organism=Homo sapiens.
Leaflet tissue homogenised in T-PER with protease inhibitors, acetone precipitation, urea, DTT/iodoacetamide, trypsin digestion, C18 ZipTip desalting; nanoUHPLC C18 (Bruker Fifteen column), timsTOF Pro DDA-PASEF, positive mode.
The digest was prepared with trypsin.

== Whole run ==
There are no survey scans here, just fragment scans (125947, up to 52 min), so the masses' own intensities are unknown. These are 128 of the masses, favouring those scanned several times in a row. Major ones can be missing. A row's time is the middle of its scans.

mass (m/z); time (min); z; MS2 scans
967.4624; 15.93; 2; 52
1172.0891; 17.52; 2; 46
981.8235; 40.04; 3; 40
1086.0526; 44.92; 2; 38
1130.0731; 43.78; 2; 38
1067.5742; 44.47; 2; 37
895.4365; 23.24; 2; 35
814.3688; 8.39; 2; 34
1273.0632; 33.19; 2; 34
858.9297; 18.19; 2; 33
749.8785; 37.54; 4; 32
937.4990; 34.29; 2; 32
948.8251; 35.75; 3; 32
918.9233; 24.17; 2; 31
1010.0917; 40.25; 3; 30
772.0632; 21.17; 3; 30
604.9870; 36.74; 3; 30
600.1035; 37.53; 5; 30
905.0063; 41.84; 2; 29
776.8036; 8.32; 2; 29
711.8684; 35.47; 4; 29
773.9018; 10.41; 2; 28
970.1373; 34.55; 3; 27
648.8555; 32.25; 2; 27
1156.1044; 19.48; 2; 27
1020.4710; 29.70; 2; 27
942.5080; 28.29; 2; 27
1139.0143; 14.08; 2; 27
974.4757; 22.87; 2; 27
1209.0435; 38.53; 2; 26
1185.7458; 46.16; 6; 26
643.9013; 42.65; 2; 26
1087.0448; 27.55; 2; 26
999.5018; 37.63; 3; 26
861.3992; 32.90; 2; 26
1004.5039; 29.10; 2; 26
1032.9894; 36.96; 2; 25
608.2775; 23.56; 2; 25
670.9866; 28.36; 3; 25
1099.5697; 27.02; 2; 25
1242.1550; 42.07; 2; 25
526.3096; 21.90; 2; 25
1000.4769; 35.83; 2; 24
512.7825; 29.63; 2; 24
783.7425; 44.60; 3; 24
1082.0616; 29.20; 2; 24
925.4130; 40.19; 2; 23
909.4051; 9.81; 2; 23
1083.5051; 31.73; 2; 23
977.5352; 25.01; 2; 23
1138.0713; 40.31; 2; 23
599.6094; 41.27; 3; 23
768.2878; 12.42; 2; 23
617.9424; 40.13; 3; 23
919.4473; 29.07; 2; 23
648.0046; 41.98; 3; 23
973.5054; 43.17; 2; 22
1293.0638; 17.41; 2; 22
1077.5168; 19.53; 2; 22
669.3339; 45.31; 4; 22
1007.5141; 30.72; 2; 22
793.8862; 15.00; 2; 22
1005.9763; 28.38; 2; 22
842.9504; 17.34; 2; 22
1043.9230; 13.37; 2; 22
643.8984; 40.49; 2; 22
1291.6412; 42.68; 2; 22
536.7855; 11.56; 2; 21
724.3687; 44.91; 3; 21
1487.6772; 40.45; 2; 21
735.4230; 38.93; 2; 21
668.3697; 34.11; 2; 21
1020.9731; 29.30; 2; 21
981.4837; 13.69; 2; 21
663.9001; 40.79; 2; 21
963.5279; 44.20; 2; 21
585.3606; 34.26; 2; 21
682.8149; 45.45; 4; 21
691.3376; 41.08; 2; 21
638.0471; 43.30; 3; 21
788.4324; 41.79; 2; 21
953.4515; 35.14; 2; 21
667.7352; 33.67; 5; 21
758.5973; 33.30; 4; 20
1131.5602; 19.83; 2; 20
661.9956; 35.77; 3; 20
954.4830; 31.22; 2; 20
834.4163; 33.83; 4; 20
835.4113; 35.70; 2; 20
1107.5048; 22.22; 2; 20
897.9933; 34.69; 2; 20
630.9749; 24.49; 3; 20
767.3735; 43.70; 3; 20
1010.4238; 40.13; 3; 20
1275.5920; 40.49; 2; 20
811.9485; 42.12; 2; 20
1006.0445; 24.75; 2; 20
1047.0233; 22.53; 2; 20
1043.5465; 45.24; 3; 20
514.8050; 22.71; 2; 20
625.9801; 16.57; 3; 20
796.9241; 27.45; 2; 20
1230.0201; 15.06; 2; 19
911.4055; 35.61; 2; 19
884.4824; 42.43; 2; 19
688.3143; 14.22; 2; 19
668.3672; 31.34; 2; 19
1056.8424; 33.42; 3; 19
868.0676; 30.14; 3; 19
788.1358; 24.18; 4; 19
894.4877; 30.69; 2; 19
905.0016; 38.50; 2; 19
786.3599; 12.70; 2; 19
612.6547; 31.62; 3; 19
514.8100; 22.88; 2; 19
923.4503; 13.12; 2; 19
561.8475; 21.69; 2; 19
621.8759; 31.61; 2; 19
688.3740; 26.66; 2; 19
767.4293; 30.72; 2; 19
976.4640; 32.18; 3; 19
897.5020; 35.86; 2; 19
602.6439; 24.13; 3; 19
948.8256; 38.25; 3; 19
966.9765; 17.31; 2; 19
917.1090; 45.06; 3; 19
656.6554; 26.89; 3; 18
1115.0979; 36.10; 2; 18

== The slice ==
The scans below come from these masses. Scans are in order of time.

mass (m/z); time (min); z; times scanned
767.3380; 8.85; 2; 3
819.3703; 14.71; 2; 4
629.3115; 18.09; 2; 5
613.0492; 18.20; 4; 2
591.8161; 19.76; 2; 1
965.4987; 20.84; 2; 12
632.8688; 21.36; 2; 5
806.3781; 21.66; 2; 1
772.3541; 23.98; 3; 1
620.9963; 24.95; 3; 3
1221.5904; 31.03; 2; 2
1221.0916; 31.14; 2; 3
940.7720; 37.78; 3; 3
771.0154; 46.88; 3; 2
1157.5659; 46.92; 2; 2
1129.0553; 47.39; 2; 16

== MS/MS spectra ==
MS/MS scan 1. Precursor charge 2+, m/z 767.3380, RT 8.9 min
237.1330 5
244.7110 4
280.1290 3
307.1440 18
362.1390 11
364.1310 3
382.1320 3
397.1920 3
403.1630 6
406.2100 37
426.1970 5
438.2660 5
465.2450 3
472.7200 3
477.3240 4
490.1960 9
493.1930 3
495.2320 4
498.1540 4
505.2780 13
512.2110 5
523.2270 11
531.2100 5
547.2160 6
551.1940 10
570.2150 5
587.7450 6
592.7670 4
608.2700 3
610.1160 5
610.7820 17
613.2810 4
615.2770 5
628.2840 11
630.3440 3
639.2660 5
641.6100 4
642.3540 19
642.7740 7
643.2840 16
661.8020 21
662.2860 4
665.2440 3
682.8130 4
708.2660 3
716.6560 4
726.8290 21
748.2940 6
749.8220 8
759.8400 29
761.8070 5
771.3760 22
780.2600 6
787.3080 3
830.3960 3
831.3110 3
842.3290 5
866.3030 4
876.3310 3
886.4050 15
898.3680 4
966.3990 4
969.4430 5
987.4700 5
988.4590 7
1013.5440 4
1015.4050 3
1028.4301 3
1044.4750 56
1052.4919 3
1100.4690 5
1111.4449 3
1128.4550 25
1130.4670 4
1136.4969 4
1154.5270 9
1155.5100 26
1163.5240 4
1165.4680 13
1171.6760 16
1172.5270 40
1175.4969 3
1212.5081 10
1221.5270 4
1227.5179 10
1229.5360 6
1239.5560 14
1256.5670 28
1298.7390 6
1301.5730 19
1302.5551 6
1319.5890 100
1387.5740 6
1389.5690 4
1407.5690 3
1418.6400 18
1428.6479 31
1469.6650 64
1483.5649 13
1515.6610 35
Likeliest peptide: DVM[+15.9949]QGTDEHVVC[+57.0215]K (99%)
Peak assignments:
- 307.1440: y2
- 406.2100: y3
- 505.2780: y4
- 771.3760: y6
- 886.4050: y7
- 987.4700: y8
- 1044.4750: y9
- 1172.5270: y10
- 1319.5890: y11
- 1418.6400: y12
- 362.1390: b3
- 490.1960: b4
- 547.2160: b5
- 1128.4550: b10
- 1227.5179: b11
- 1387.5740: b12
- 969.4430: y8-H2O
- 1154.5270: y10-H2O
- 1155.5100: y10-NH3
- 1301.5730: y11-H2O
- 1302.5551: y11-NH3
- 426.1970: b4-CH4SO
- 1111.4449: b10-NH3
- 1163.5240: b11-CH4SO
- 1100.4690: a10
- 237.1330: internal-HV
- 382.1320: internal-DEH
- 465.2450: internal-EHVV

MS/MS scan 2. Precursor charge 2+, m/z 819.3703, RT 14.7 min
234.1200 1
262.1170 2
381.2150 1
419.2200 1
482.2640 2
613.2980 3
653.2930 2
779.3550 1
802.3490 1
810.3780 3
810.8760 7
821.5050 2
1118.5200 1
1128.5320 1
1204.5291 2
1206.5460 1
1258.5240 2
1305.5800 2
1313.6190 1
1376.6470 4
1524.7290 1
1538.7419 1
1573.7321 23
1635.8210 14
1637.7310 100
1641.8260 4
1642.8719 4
Likeliest peptide: NFATSNKM[+15.9949]DMTFSK (85%)
Peak assignments:
- 381.2150: y3
- 482.2640: y4
- 613.2980: y5
- 1204.5291: y10
- 1305.5800: y11
- 653.2930: y11++
- 262.1170: b2
- 234.1200: a2
- 810.3780: p-H2O++
- 1637.7310: p

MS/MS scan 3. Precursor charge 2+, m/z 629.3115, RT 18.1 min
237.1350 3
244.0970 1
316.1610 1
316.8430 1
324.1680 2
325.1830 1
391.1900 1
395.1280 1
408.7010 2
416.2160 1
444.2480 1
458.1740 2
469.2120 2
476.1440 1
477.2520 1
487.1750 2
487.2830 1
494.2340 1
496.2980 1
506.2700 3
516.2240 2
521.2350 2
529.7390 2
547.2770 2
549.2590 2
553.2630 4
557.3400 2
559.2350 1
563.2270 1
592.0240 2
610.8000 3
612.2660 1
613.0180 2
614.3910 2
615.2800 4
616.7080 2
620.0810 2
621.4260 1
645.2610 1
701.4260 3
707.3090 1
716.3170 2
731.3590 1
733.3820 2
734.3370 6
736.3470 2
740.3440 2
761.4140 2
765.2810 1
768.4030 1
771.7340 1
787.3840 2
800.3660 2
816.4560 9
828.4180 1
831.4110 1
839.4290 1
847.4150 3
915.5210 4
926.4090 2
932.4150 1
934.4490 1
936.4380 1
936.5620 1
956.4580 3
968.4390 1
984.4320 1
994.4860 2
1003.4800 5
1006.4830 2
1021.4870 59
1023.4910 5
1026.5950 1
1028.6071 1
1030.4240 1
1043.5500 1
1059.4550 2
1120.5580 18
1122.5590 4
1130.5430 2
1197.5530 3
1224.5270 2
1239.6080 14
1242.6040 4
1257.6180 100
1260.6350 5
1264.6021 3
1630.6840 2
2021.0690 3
Likeliest peptide: HVSSLWNC[+57.0215]VR (99%)
Peak assignments:
- 734.3370: y5
- 847.4150: y6
- 934.4490: y7
- 1021.4870: y8
- 1120.5580: y9
- 237.1350: b2
- 324.1680: b3
- 984.4320: b8
- 1003.4800: y8-H2O
- 506.2700: b5-H2O
- 1257.6180: p

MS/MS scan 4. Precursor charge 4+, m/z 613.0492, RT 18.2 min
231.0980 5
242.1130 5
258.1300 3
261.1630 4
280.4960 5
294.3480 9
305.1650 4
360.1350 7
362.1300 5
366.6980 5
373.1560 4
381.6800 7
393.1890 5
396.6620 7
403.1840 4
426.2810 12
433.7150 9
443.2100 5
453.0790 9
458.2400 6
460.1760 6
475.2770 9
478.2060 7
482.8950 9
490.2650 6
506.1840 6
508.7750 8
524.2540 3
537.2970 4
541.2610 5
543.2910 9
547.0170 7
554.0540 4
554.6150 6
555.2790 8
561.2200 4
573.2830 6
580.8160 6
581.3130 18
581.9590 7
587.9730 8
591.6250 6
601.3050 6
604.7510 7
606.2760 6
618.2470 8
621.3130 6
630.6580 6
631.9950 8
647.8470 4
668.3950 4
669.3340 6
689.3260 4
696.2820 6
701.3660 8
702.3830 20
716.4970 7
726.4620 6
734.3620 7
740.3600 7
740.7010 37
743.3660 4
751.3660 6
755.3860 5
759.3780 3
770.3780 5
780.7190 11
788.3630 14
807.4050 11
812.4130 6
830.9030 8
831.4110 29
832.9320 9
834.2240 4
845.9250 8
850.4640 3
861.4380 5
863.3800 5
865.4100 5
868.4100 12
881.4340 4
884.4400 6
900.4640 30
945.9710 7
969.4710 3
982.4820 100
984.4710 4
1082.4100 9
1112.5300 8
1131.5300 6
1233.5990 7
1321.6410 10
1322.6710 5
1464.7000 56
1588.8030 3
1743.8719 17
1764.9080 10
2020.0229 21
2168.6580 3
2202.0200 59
Likeliest peptide: TEEAEKTPVGSC[+57.0215]FLAQPESGRR (90%)
Peak assignments:
- 475.2770: y4
- 701.3660: y6
- 900.4640: y8
- 580.8160: y10++
- 1464.7000: y13
- 830.9030: y15++
- 881.4340: y16++
- 587.9730: y16+++
- 630.6580: y17+++
- 740.3600: y20+++
- 231.0980: b2
- 360.1350: b3
- 458.2400: y4-NH3
- 812.4130: y7-NH3
- 1743.8719: y16-H2O
- 2202.0200: y20-NH3
- 868.4100: b8-H2O
- 1112.5300: b11-NH3

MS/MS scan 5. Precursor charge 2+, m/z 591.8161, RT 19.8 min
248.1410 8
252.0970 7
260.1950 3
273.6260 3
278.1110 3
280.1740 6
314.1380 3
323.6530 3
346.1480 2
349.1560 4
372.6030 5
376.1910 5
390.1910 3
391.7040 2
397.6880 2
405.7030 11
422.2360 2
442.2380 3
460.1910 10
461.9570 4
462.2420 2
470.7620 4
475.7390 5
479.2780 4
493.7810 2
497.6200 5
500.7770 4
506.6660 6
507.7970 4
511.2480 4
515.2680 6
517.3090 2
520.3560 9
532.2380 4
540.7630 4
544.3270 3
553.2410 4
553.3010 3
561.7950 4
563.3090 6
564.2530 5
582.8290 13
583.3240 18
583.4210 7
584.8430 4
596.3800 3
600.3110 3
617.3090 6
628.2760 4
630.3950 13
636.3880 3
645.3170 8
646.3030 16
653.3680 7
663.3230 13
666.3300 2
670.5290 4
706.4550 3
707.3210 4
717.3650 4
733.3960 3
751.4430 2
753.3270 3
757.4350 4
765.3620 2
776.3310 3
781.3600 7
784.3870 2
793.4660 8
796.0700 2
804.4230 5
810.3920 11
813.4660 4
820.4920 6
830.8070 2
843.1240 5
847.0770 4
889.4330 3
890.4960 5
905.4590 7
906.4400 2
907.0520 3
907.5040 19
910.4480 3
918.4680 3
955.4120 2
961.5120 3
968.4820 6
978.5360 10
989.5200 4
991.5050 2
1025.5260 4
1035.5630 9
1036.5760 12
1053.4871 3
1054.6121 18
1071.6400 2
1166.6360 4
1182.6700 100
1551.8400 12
Likeliest peptide: [+57.0215]-FANYIDKVR (35%)
Peak assignments:
- 517.3090: y4
- 630.3950: y5
- 793.4660: y6
- 907.5040: y7
- 978.5360: y8
- 553.2410: b4
- 666.3300: b5
- 781.3600: b6
- 961.5120: y8-NH3
- 991.5050: b8-NH3
- 248.1410: a2

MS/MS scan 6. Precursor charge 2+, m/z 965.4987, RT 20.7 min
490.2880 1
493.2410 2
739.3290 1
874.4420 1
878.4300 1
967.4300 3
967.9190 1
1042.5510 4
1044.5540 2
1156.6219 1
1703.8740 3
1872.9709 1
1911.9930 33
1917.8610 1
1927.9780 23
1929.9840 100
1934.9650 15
Likeliest peptide: [+57.0215]-EPQVYTLPPSRDELTK (35%)
Peak assignments:
- 490.2880: y4
- 1042.5510: y9
- 493.2410: b4-H2O
- 1929.9840: p

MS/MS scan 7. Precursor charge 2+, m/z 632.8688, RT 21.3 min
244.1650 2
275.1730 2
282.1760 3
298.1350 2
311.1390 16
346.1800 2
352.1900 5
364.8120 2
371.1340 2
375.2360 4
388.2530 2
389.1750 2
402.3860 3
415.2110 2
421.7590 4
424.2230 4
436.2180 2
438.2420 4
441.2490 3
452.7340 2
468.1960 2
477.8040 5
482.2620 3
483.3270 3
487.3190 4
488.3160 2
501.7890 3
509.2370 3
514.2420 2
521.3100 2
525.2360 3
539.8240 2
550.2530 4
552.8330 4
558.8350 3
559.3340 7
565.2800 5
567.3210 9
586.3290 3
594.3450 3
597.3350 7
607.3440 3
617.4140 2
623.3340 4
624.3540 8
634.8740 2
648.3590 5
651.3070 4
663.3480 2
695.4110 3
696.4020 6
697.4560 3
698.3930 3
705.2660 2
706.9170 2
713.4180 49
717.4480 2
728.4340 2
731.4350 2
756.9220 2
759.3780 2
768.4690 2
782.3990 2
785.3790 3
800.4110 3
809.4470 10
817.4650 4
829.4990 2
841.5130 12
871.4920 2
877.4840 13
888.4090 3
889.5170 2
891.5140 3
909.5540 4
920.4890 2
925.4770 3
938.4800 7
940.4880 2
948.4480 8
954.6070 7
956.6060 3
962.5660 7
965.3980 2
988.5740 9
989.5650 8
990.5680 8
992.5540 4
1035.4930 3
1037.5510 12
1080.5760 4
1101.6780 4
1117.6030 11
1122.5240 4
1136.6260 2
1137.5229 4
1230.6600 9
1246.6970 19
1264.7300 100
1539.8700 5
Likeliest peptide: YFLKPEVLQK (99%)
Peak assignments:
- 275.1730: y2
- 388.2530: y3
- 487.3190: y4
- 713.4180: y6
- 841.5130: y7
- 954.6070: y8
- 477.8040: y8++
- 1101.6780: y9
- 311.1390: b2
- 424.2230: b3
- 877.4840: b7
- 990.5680: b8
- 695.4110: y6-H2O
- 696.4020: y6-NH3
- 962.5660: a8
- 624.3540: p-NH3++
- 1264.7300: p
Another precursor seems to contribute: QVVESAYEVIK/2 at m/z 632.84, with y7 809.4470, y8 938.4800, y9 1037.5510, y10 1136.6260

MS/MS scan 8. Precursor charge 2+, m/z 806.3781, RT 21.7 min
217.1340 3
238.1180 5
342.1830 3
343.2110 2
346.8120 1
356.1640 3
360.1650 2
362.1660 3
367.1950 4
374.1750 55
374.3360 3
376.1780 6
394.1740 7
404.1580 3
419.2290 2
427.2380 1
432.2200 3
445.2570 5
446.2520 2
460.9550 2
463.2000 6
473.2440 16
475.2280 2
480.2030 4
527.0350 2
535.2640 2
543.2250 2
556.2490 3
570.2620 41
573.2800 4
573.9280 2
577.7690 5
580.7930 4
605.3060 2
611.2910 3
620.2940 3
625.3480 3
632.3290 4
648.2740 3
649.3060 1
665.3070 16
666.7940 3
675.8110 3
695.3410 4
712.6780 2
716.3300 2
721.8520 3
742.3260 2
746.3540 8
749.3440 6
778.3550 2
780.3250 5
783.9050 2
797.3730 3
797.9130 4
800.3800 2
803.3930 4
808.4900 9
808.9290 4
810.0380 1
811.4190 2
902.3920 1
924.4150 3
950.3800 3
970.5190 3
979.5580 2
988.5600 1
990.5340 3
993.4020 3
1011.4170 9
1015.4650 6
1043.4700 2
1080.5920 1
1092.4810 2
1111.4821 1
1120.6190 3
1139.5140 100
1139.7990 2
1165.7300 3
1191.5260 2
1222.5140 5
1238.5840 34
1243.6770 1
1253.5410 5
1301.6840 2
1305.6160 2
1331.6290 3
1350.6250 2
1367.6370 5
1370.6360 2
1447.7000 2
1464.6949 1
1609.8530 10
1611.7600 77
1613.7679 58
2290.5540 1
Likeliest peptide: MLEVPYVDRN[+0.9840]SC[+57.0215]K (95%)
Peak assignments:
- 394.1740: y3
- 665.3070: y5
- 780.3250: y6
- 1139.5140: y9
- 570.2620: y9++
- 1238.5840: y10
- 1367.6370: y11
- 374.1750: b3
- 473.2440: b4
- 1305.6160: b11
- 648.2740: y5-NH3
- 675.8110: y11-NH3++
- 356.1640: b3-H2O
- 217.1340: a2
- 797.3730: p-H2O++
- 1611.7600: p

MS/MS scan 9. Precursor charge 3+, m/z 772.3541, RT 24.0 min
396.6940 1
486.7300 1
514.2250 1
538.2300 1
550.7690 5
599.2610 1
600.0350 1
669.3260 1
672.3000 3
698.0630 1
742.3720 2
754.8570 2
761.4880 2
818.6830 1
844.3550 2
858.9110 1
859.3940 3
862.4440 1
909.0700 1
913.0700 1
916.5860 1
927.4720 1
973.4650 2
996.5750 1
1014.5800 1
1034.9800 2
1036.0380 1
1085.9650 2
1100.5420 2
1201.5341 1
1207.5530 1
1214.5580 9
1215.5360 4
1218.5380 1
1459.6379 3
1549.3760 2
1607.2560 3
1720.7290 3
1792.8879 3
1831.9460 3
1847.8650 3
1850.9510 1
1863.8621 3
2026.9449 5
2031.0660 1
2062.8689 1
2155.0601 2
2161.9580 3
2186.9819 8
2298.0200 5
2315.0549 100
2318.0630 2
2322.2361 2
Likeliest peptide: KC[+57.0215]YFPYLENGYN[+0.9840]QNYGRK (25%) or KC[+57.0215]YFPYLENGYNQN[+0.9840]YGRK (20%) or KC[+57.0215]YFPYLEN[+0.9840]GYNQNYGRK (10%) or KC[+57.0215]YFPYLENGYNQ[+0.9840]NYGRK (10%)
Positional isomers that this scan does not fully resolve.
Peak assignments (top candidate):
- 550.7690: y9++
- 1214.5580: y10
- 672.3000: y11++
- 858.9110: y14++
- 1863.8621: y15
- 2026.9449: y16
- 2186.9819: y17
- 599.2610: b4
- 859.3940: b6
- 486.7300: b7++
- 1215.5360: b9
- 2315.0549: p

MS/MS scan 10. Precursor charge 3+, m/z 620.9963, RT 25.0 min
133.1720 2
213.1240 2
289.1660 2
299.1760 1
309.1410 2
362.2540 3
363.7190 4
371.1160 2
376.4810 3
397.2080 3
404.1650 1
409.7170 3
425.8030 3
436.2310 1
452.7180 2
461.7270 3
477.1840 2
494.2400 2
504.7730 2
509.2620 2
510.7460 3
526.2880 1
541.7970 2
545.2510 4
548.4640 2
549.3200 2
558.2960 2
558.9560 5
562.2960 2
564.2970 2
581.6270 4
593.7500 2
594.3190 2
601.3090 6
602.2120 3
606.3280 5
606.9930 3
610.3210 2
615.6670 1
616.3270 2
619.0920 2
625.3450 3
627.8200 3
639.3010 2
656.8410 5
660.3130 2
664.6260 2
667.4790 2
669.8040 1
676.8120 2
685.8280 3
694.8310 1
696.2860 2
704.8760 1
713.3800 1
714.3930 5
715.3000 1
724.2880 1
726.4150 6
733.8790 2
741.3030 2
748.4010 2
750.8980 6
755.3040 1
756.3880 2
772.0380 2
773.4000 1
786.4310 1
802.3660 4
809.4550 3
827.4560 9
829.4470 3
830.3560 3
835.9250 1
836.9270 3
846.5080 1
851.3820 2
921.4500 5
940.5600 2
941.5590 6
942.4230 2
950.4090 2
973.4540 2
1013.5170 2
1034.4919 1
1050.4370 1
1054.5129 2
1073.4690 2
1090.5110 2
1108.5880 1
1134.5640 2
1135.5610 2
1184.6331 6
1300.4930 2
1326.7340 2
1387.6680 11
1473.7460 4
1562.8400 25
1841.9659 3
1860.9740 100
Likeliest peptide: [+57.0215]-LQHLENELTHDIITK (50%)
Peak assignments:
- 726.4150: y6
- 827.4560: y7
- 940.5600: y8
- 656.8410: y11++
- 713.3800: y12++
- 1562.8400: y13
- 564.2970: y14+++
- 299.1760: b2
- 436.2310: b3
- 549.3200: b4
- 921.4500: b7
- 1135.5610: b9
- 1387.6680: b11
- 809.4550: y7-H2O
- 526.2880: y9-H2O++
- 704.8760: y12-NH3++
- 773.4000: y13-NH3++
- 836.9270: y14-H2O++
- 452.7180: b7-NH3++
- 509.2620: b8-NH3++
- 627.8200: b10-H2O++
- 685.8280: b11-NH3++
- 494.2400: internal-HLEN

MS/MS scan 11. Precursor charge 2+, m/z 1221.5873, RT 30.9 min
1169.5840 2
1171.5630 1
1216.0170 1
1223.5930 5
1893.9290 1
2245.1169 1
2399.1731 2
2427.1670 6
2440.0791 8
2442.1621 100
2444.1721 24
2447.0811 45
Likeliest peptide: no peptide assigned

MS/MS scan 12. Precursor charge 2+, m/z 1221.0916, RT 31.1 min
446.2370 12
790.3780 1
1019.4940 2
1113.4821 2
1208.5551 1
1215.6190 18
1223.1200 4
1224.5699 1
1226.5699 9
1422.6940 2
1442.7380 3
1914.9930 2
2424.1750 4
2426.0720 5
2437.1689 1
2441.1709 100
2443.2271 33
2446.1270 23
Likeliest peptide: FSDASYQSINIPVTQNMVPSSR (90%)
Peak assignments:
- 446.2370: y4
- 790.3780: y7
- 1019.4940: y9
- 1215.6190: y11
- 1442.7380: y13
- 1113.4821: b10
- 1226.5699: b11
- 1422.6940: b13
- 1208.5551: b11-H2O
- 2441.1709: p

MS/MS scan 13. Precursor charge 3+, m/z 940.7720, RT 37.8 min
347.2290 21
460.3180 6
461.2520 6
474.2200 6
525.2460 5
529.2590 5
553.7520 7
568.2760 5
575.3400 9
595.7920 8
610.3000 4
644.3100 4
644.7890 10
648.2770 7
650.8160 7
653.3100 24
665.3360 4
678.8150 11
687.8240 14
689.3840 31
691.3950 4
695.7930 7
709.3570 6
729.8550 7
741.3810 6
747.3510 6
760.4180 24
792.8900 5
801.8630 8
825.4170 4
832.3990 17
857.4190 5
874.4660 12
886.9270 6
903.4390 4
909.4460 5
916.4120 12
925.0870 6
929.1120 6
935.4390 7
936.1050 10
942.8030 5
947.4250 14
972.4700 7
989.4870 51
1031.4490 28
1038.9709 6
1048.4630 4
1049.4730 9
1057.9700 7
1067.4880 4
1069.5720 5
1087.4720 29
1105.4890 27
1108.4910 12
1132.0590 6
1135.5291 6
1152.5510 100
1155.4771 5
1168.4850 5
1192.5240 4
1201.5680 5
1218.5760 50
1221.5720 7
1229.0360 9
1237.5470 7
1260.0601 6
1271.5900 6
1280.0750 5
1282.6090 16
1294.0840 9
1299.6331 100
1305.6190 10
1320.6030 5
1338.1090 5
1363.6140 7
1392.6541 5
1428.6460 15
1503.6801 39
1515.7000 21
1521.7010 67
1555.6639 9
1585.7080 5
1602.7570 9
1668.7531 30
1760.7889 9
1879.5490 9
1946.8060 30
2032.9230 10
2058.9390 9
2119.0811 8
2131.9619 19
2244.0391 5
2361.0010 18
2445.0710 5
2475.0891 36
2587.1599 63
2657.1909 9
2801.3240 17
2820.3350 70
Likeliest peptide: YHFEALADTGISSEFYDNANDLLSK (99%)
Peak assignments:
- 347.2290: y3
- 460.3180: y4
- 575.3400: y5
- 689.3840: y6
- 760.4180: y7
- 874.4660: y8
- 989.4870: y9
- 1152.5510: y10
- 1299.6331: y11
- 1428.6460: y12
- 1515.7000: y13
- 1602.7570: y14
- 801.8630: y14++
- 886.9270: y16++
- 2244.0391: y21
- 2657.1909: y24
- 648.2770: b5
- 832.3990: b7
- 947.4250: b8
- 474.2200: b8++
- 1048.4630: b9
- 1105.4890: b10
- 1218.5760: b11
- 1305.6190: b12
- 653.3100: b12++
- 1392.6541: b13
- 1521.7010: b14
- 1668.7531: b15
- 916.4120: b16++
- 1946.8060: b17
- 2131.9619: b19
- 2361.0010: b21
- 1237.5470: b22++
- 2587.1599: b23
- 1294.0840: b23++
- 972.4700: y9-NH3
- 1135.5291: y10-NH3
- 568.2760: y10-NH3++
- 1282.6090: y11-NH3
- 1585.7080: y14-NH3
- 1320.6030: y24-NH3++
- 1087.4720: b10-H2O
- 644.3100: b12-H2O++
- 687.8240: b13-H2O++
- 1503.6801: b14-H2O
- 1057.9700: b19-NH3++
- 1229.0360: b22-NH3++

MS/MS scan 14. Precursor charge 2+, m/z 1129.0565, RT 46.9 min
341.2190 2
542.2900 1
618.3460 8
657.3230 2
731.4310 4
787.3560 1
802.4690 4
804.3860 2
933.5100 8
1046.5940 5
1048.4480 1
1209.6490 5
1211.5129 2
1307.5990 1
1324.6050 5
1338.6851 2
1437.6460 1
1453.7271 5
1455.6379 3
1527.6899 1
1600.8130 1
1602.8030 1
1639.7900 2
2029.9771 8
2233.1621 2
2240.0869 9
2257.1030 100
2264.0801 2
Likeliest peptide: VQLSNDFDEYIMAIEQTIK (99%)
Peak assignments:
- 618.3460: y5
- 731.4310: y6
- 802.4690: y7
- 933.5100: y8
- 1046.5940: y9
- 1209.6490: y10
- 1338.6851: y11
- 1453.7271: y12
- 1600.8130: y13
- 2029.9771: y17
- 341.2190: b3
- 542.2900: b5
- 657.3230: b6
- 804.3860: b7
- 1048.4480: b9
- 1211.5129: b10
- 1324.6050: b11
- 1455.6379: b12
- 1639.7900: b14
- 787.3560: b7-NH3
- 1307.5990: b11-NH3
- 1437.6460: b12-H2O
- 2257.1030: p

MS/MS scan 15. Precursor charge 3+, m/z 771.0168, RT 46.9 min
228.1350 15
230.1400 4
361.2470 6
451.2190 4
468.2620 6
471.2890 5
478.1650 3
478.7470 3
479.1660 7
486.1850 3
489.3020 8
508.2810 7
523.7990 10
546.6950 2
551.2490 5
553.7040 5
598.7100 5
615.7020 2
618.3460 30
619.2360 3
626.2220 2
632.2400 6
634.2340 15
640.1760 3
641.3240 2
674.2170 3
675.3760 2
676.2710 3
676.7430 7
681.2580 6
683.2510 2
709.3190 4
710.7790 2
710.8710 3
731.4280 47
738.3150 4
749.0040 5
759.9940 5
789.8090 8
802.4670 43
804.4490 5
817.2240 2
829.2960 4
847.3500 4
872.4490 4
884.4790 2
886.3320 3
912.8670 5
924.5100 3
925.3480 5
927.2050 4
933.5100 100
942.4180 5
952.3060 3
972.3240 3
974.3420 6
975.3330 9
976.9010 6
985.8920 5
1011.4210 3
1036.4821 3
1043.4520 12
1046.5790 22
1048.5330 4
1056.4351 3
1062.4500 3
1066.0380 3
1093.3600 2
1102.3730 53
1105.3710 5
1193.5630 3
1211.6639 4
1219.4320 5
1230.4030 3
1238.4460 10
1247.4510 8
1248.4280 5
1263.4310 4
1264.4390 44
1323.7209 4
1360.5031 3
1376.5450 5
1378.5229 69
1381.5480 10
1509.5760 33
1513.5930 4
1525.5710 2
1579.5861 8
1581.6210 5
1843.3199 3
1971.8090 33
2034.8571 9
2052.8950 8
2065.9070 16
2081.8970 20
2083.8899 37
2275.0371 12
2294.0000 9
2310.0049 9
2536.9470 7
Likeliest peptide: VQLSNDFDEYIM[+15.9949]AIEQTIK, carrying a calcium ion in place of two protons (+37.947 Da) at an undetermined site (40%)
Peak assignments:
- 361.2470: y3
- 489.3020: y4
- 618.3460: y5
- 731.4280: y6
- 802.4670: y7
- 942.4180: y15++
- 2083.8899: y17
- 228.1350: b2
- 1509.5760: b12
- 471.2890: y4-H2O
- 976.9010: y16-H2O++
- 2065.9070: y17-H2O
- 2034.8571: b17-NH3

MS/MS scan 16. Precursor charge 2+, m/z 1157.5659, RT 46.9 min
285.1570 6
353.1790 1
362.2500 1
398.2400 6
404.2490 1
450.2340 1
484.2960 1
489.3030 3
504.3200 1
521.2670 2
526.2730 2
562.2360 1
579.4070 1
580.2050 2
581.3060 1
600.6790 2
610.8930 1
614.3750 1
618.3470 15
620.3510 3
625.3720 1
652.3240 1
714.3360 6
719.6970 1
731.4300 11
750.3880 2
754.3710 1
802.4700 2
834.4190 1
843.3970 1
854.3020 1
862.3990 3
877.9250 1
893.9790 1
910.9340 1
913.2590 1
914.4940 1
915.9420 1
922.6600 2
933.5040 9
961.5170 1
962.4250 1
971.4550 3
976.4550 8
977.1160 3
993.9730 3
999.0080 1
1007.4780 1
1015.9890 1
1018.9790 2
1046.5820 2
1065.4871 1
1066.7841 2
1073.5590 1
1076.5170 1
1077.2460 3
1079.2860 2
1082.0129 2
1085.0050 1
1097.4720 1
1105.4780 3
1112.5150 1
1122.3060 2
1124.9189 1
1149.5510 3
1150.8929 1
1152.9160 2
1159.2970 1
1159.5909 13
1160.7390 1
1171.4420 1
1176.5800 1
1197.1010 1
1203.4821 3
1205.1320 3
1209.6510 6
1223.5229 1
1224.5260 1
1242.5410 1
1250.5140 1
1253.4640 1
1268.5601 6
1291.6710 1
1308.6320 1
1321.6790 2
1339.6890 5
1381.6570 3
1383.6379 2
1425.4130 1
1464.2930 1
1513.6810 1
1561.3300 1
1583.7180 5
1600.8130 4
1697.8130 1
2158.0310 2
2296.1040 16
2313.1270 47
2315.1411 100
Compared with scan 14, this peptide measures about 57.02 Da heavier. Shared peaks include scan 14's y5, y6, y7, y8, y9, y10 and y13. Moved by the same mass: that scan's b3 to 398.2400, b6 to 714.3360, b9 to 1105.4780, b10 to 1268.5601.
Likeliest peptide: [+57.0215]-VQLSNDFDEYIMAIEQTIK (90%)
Peak assignments:
- 489.3030: y4
- 618.3470: y5
- 731.4300: y6
- 802.4700: y7
- 933.5040: y8
- 1046.5820: y9
- 1209.6510: y10
- 1600.8130: y13
- 2158.0310: y18
- 285.1570: b2
- 398.2400: b3
- 714.3360: b6
- 976.4550: b8
- 1105.4780: b9
- 1268.5601: b10
- 1583.7180: b13
- 1321.6790: y11-NH3
- 1697.8130: y14-H2O
- 581.3060: b5-H2O
- 843.3970: b7-H2O
- 1250.5140: b10-H2O

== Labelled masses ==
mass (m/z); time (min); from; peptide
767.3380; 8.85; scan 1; DVM[+15.9949]QGTDEHVVC[+57.0215]K
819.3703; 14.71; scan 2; NFATSNKM[+15.9949]DMTFSK
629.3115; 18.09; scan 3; HVSSLWNC[+57.0215]VR
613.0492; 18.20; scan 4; TEEAEKTPVGSC[+57.0215]FLAQPESGRR
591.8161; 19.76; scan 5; [+57.0215]-FANYIDKVR (only a guess)
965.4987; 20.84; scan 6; [+57.0215]-EPQVYTLPPSRDELTK (only a guess)
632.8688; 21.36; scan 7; YFLKPEVLQK
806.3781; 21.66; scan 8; MLEVPYVDRN[+0.9840]SC[+57.0215]K
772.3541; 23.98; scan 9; KC[+57.0215]YFPYLENGYN[+0.9840]QNYGRK (only a guess)
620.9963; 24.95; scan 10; [+57.0215]-LQHLENELTHDIITK (only a guess)
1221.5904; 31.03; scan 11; no label
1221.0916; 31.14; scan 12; FSDASYQSINIPVTQNMVPSSR
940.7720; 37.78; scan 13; YHFEALADTGISSEFYDNANDLLSK
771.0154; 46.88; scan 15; VQLSNDFDEYIM[+15.9949]AIEQTIK + a calcium ion in place of two protons (+37.947 Da) (site open) (only a guess)
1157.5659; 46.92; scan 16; [+57.0215]-VQLSNDFDEYIMAIEQTIK
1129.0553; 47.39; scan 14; VQLSNDFDEYIMAIEQTIK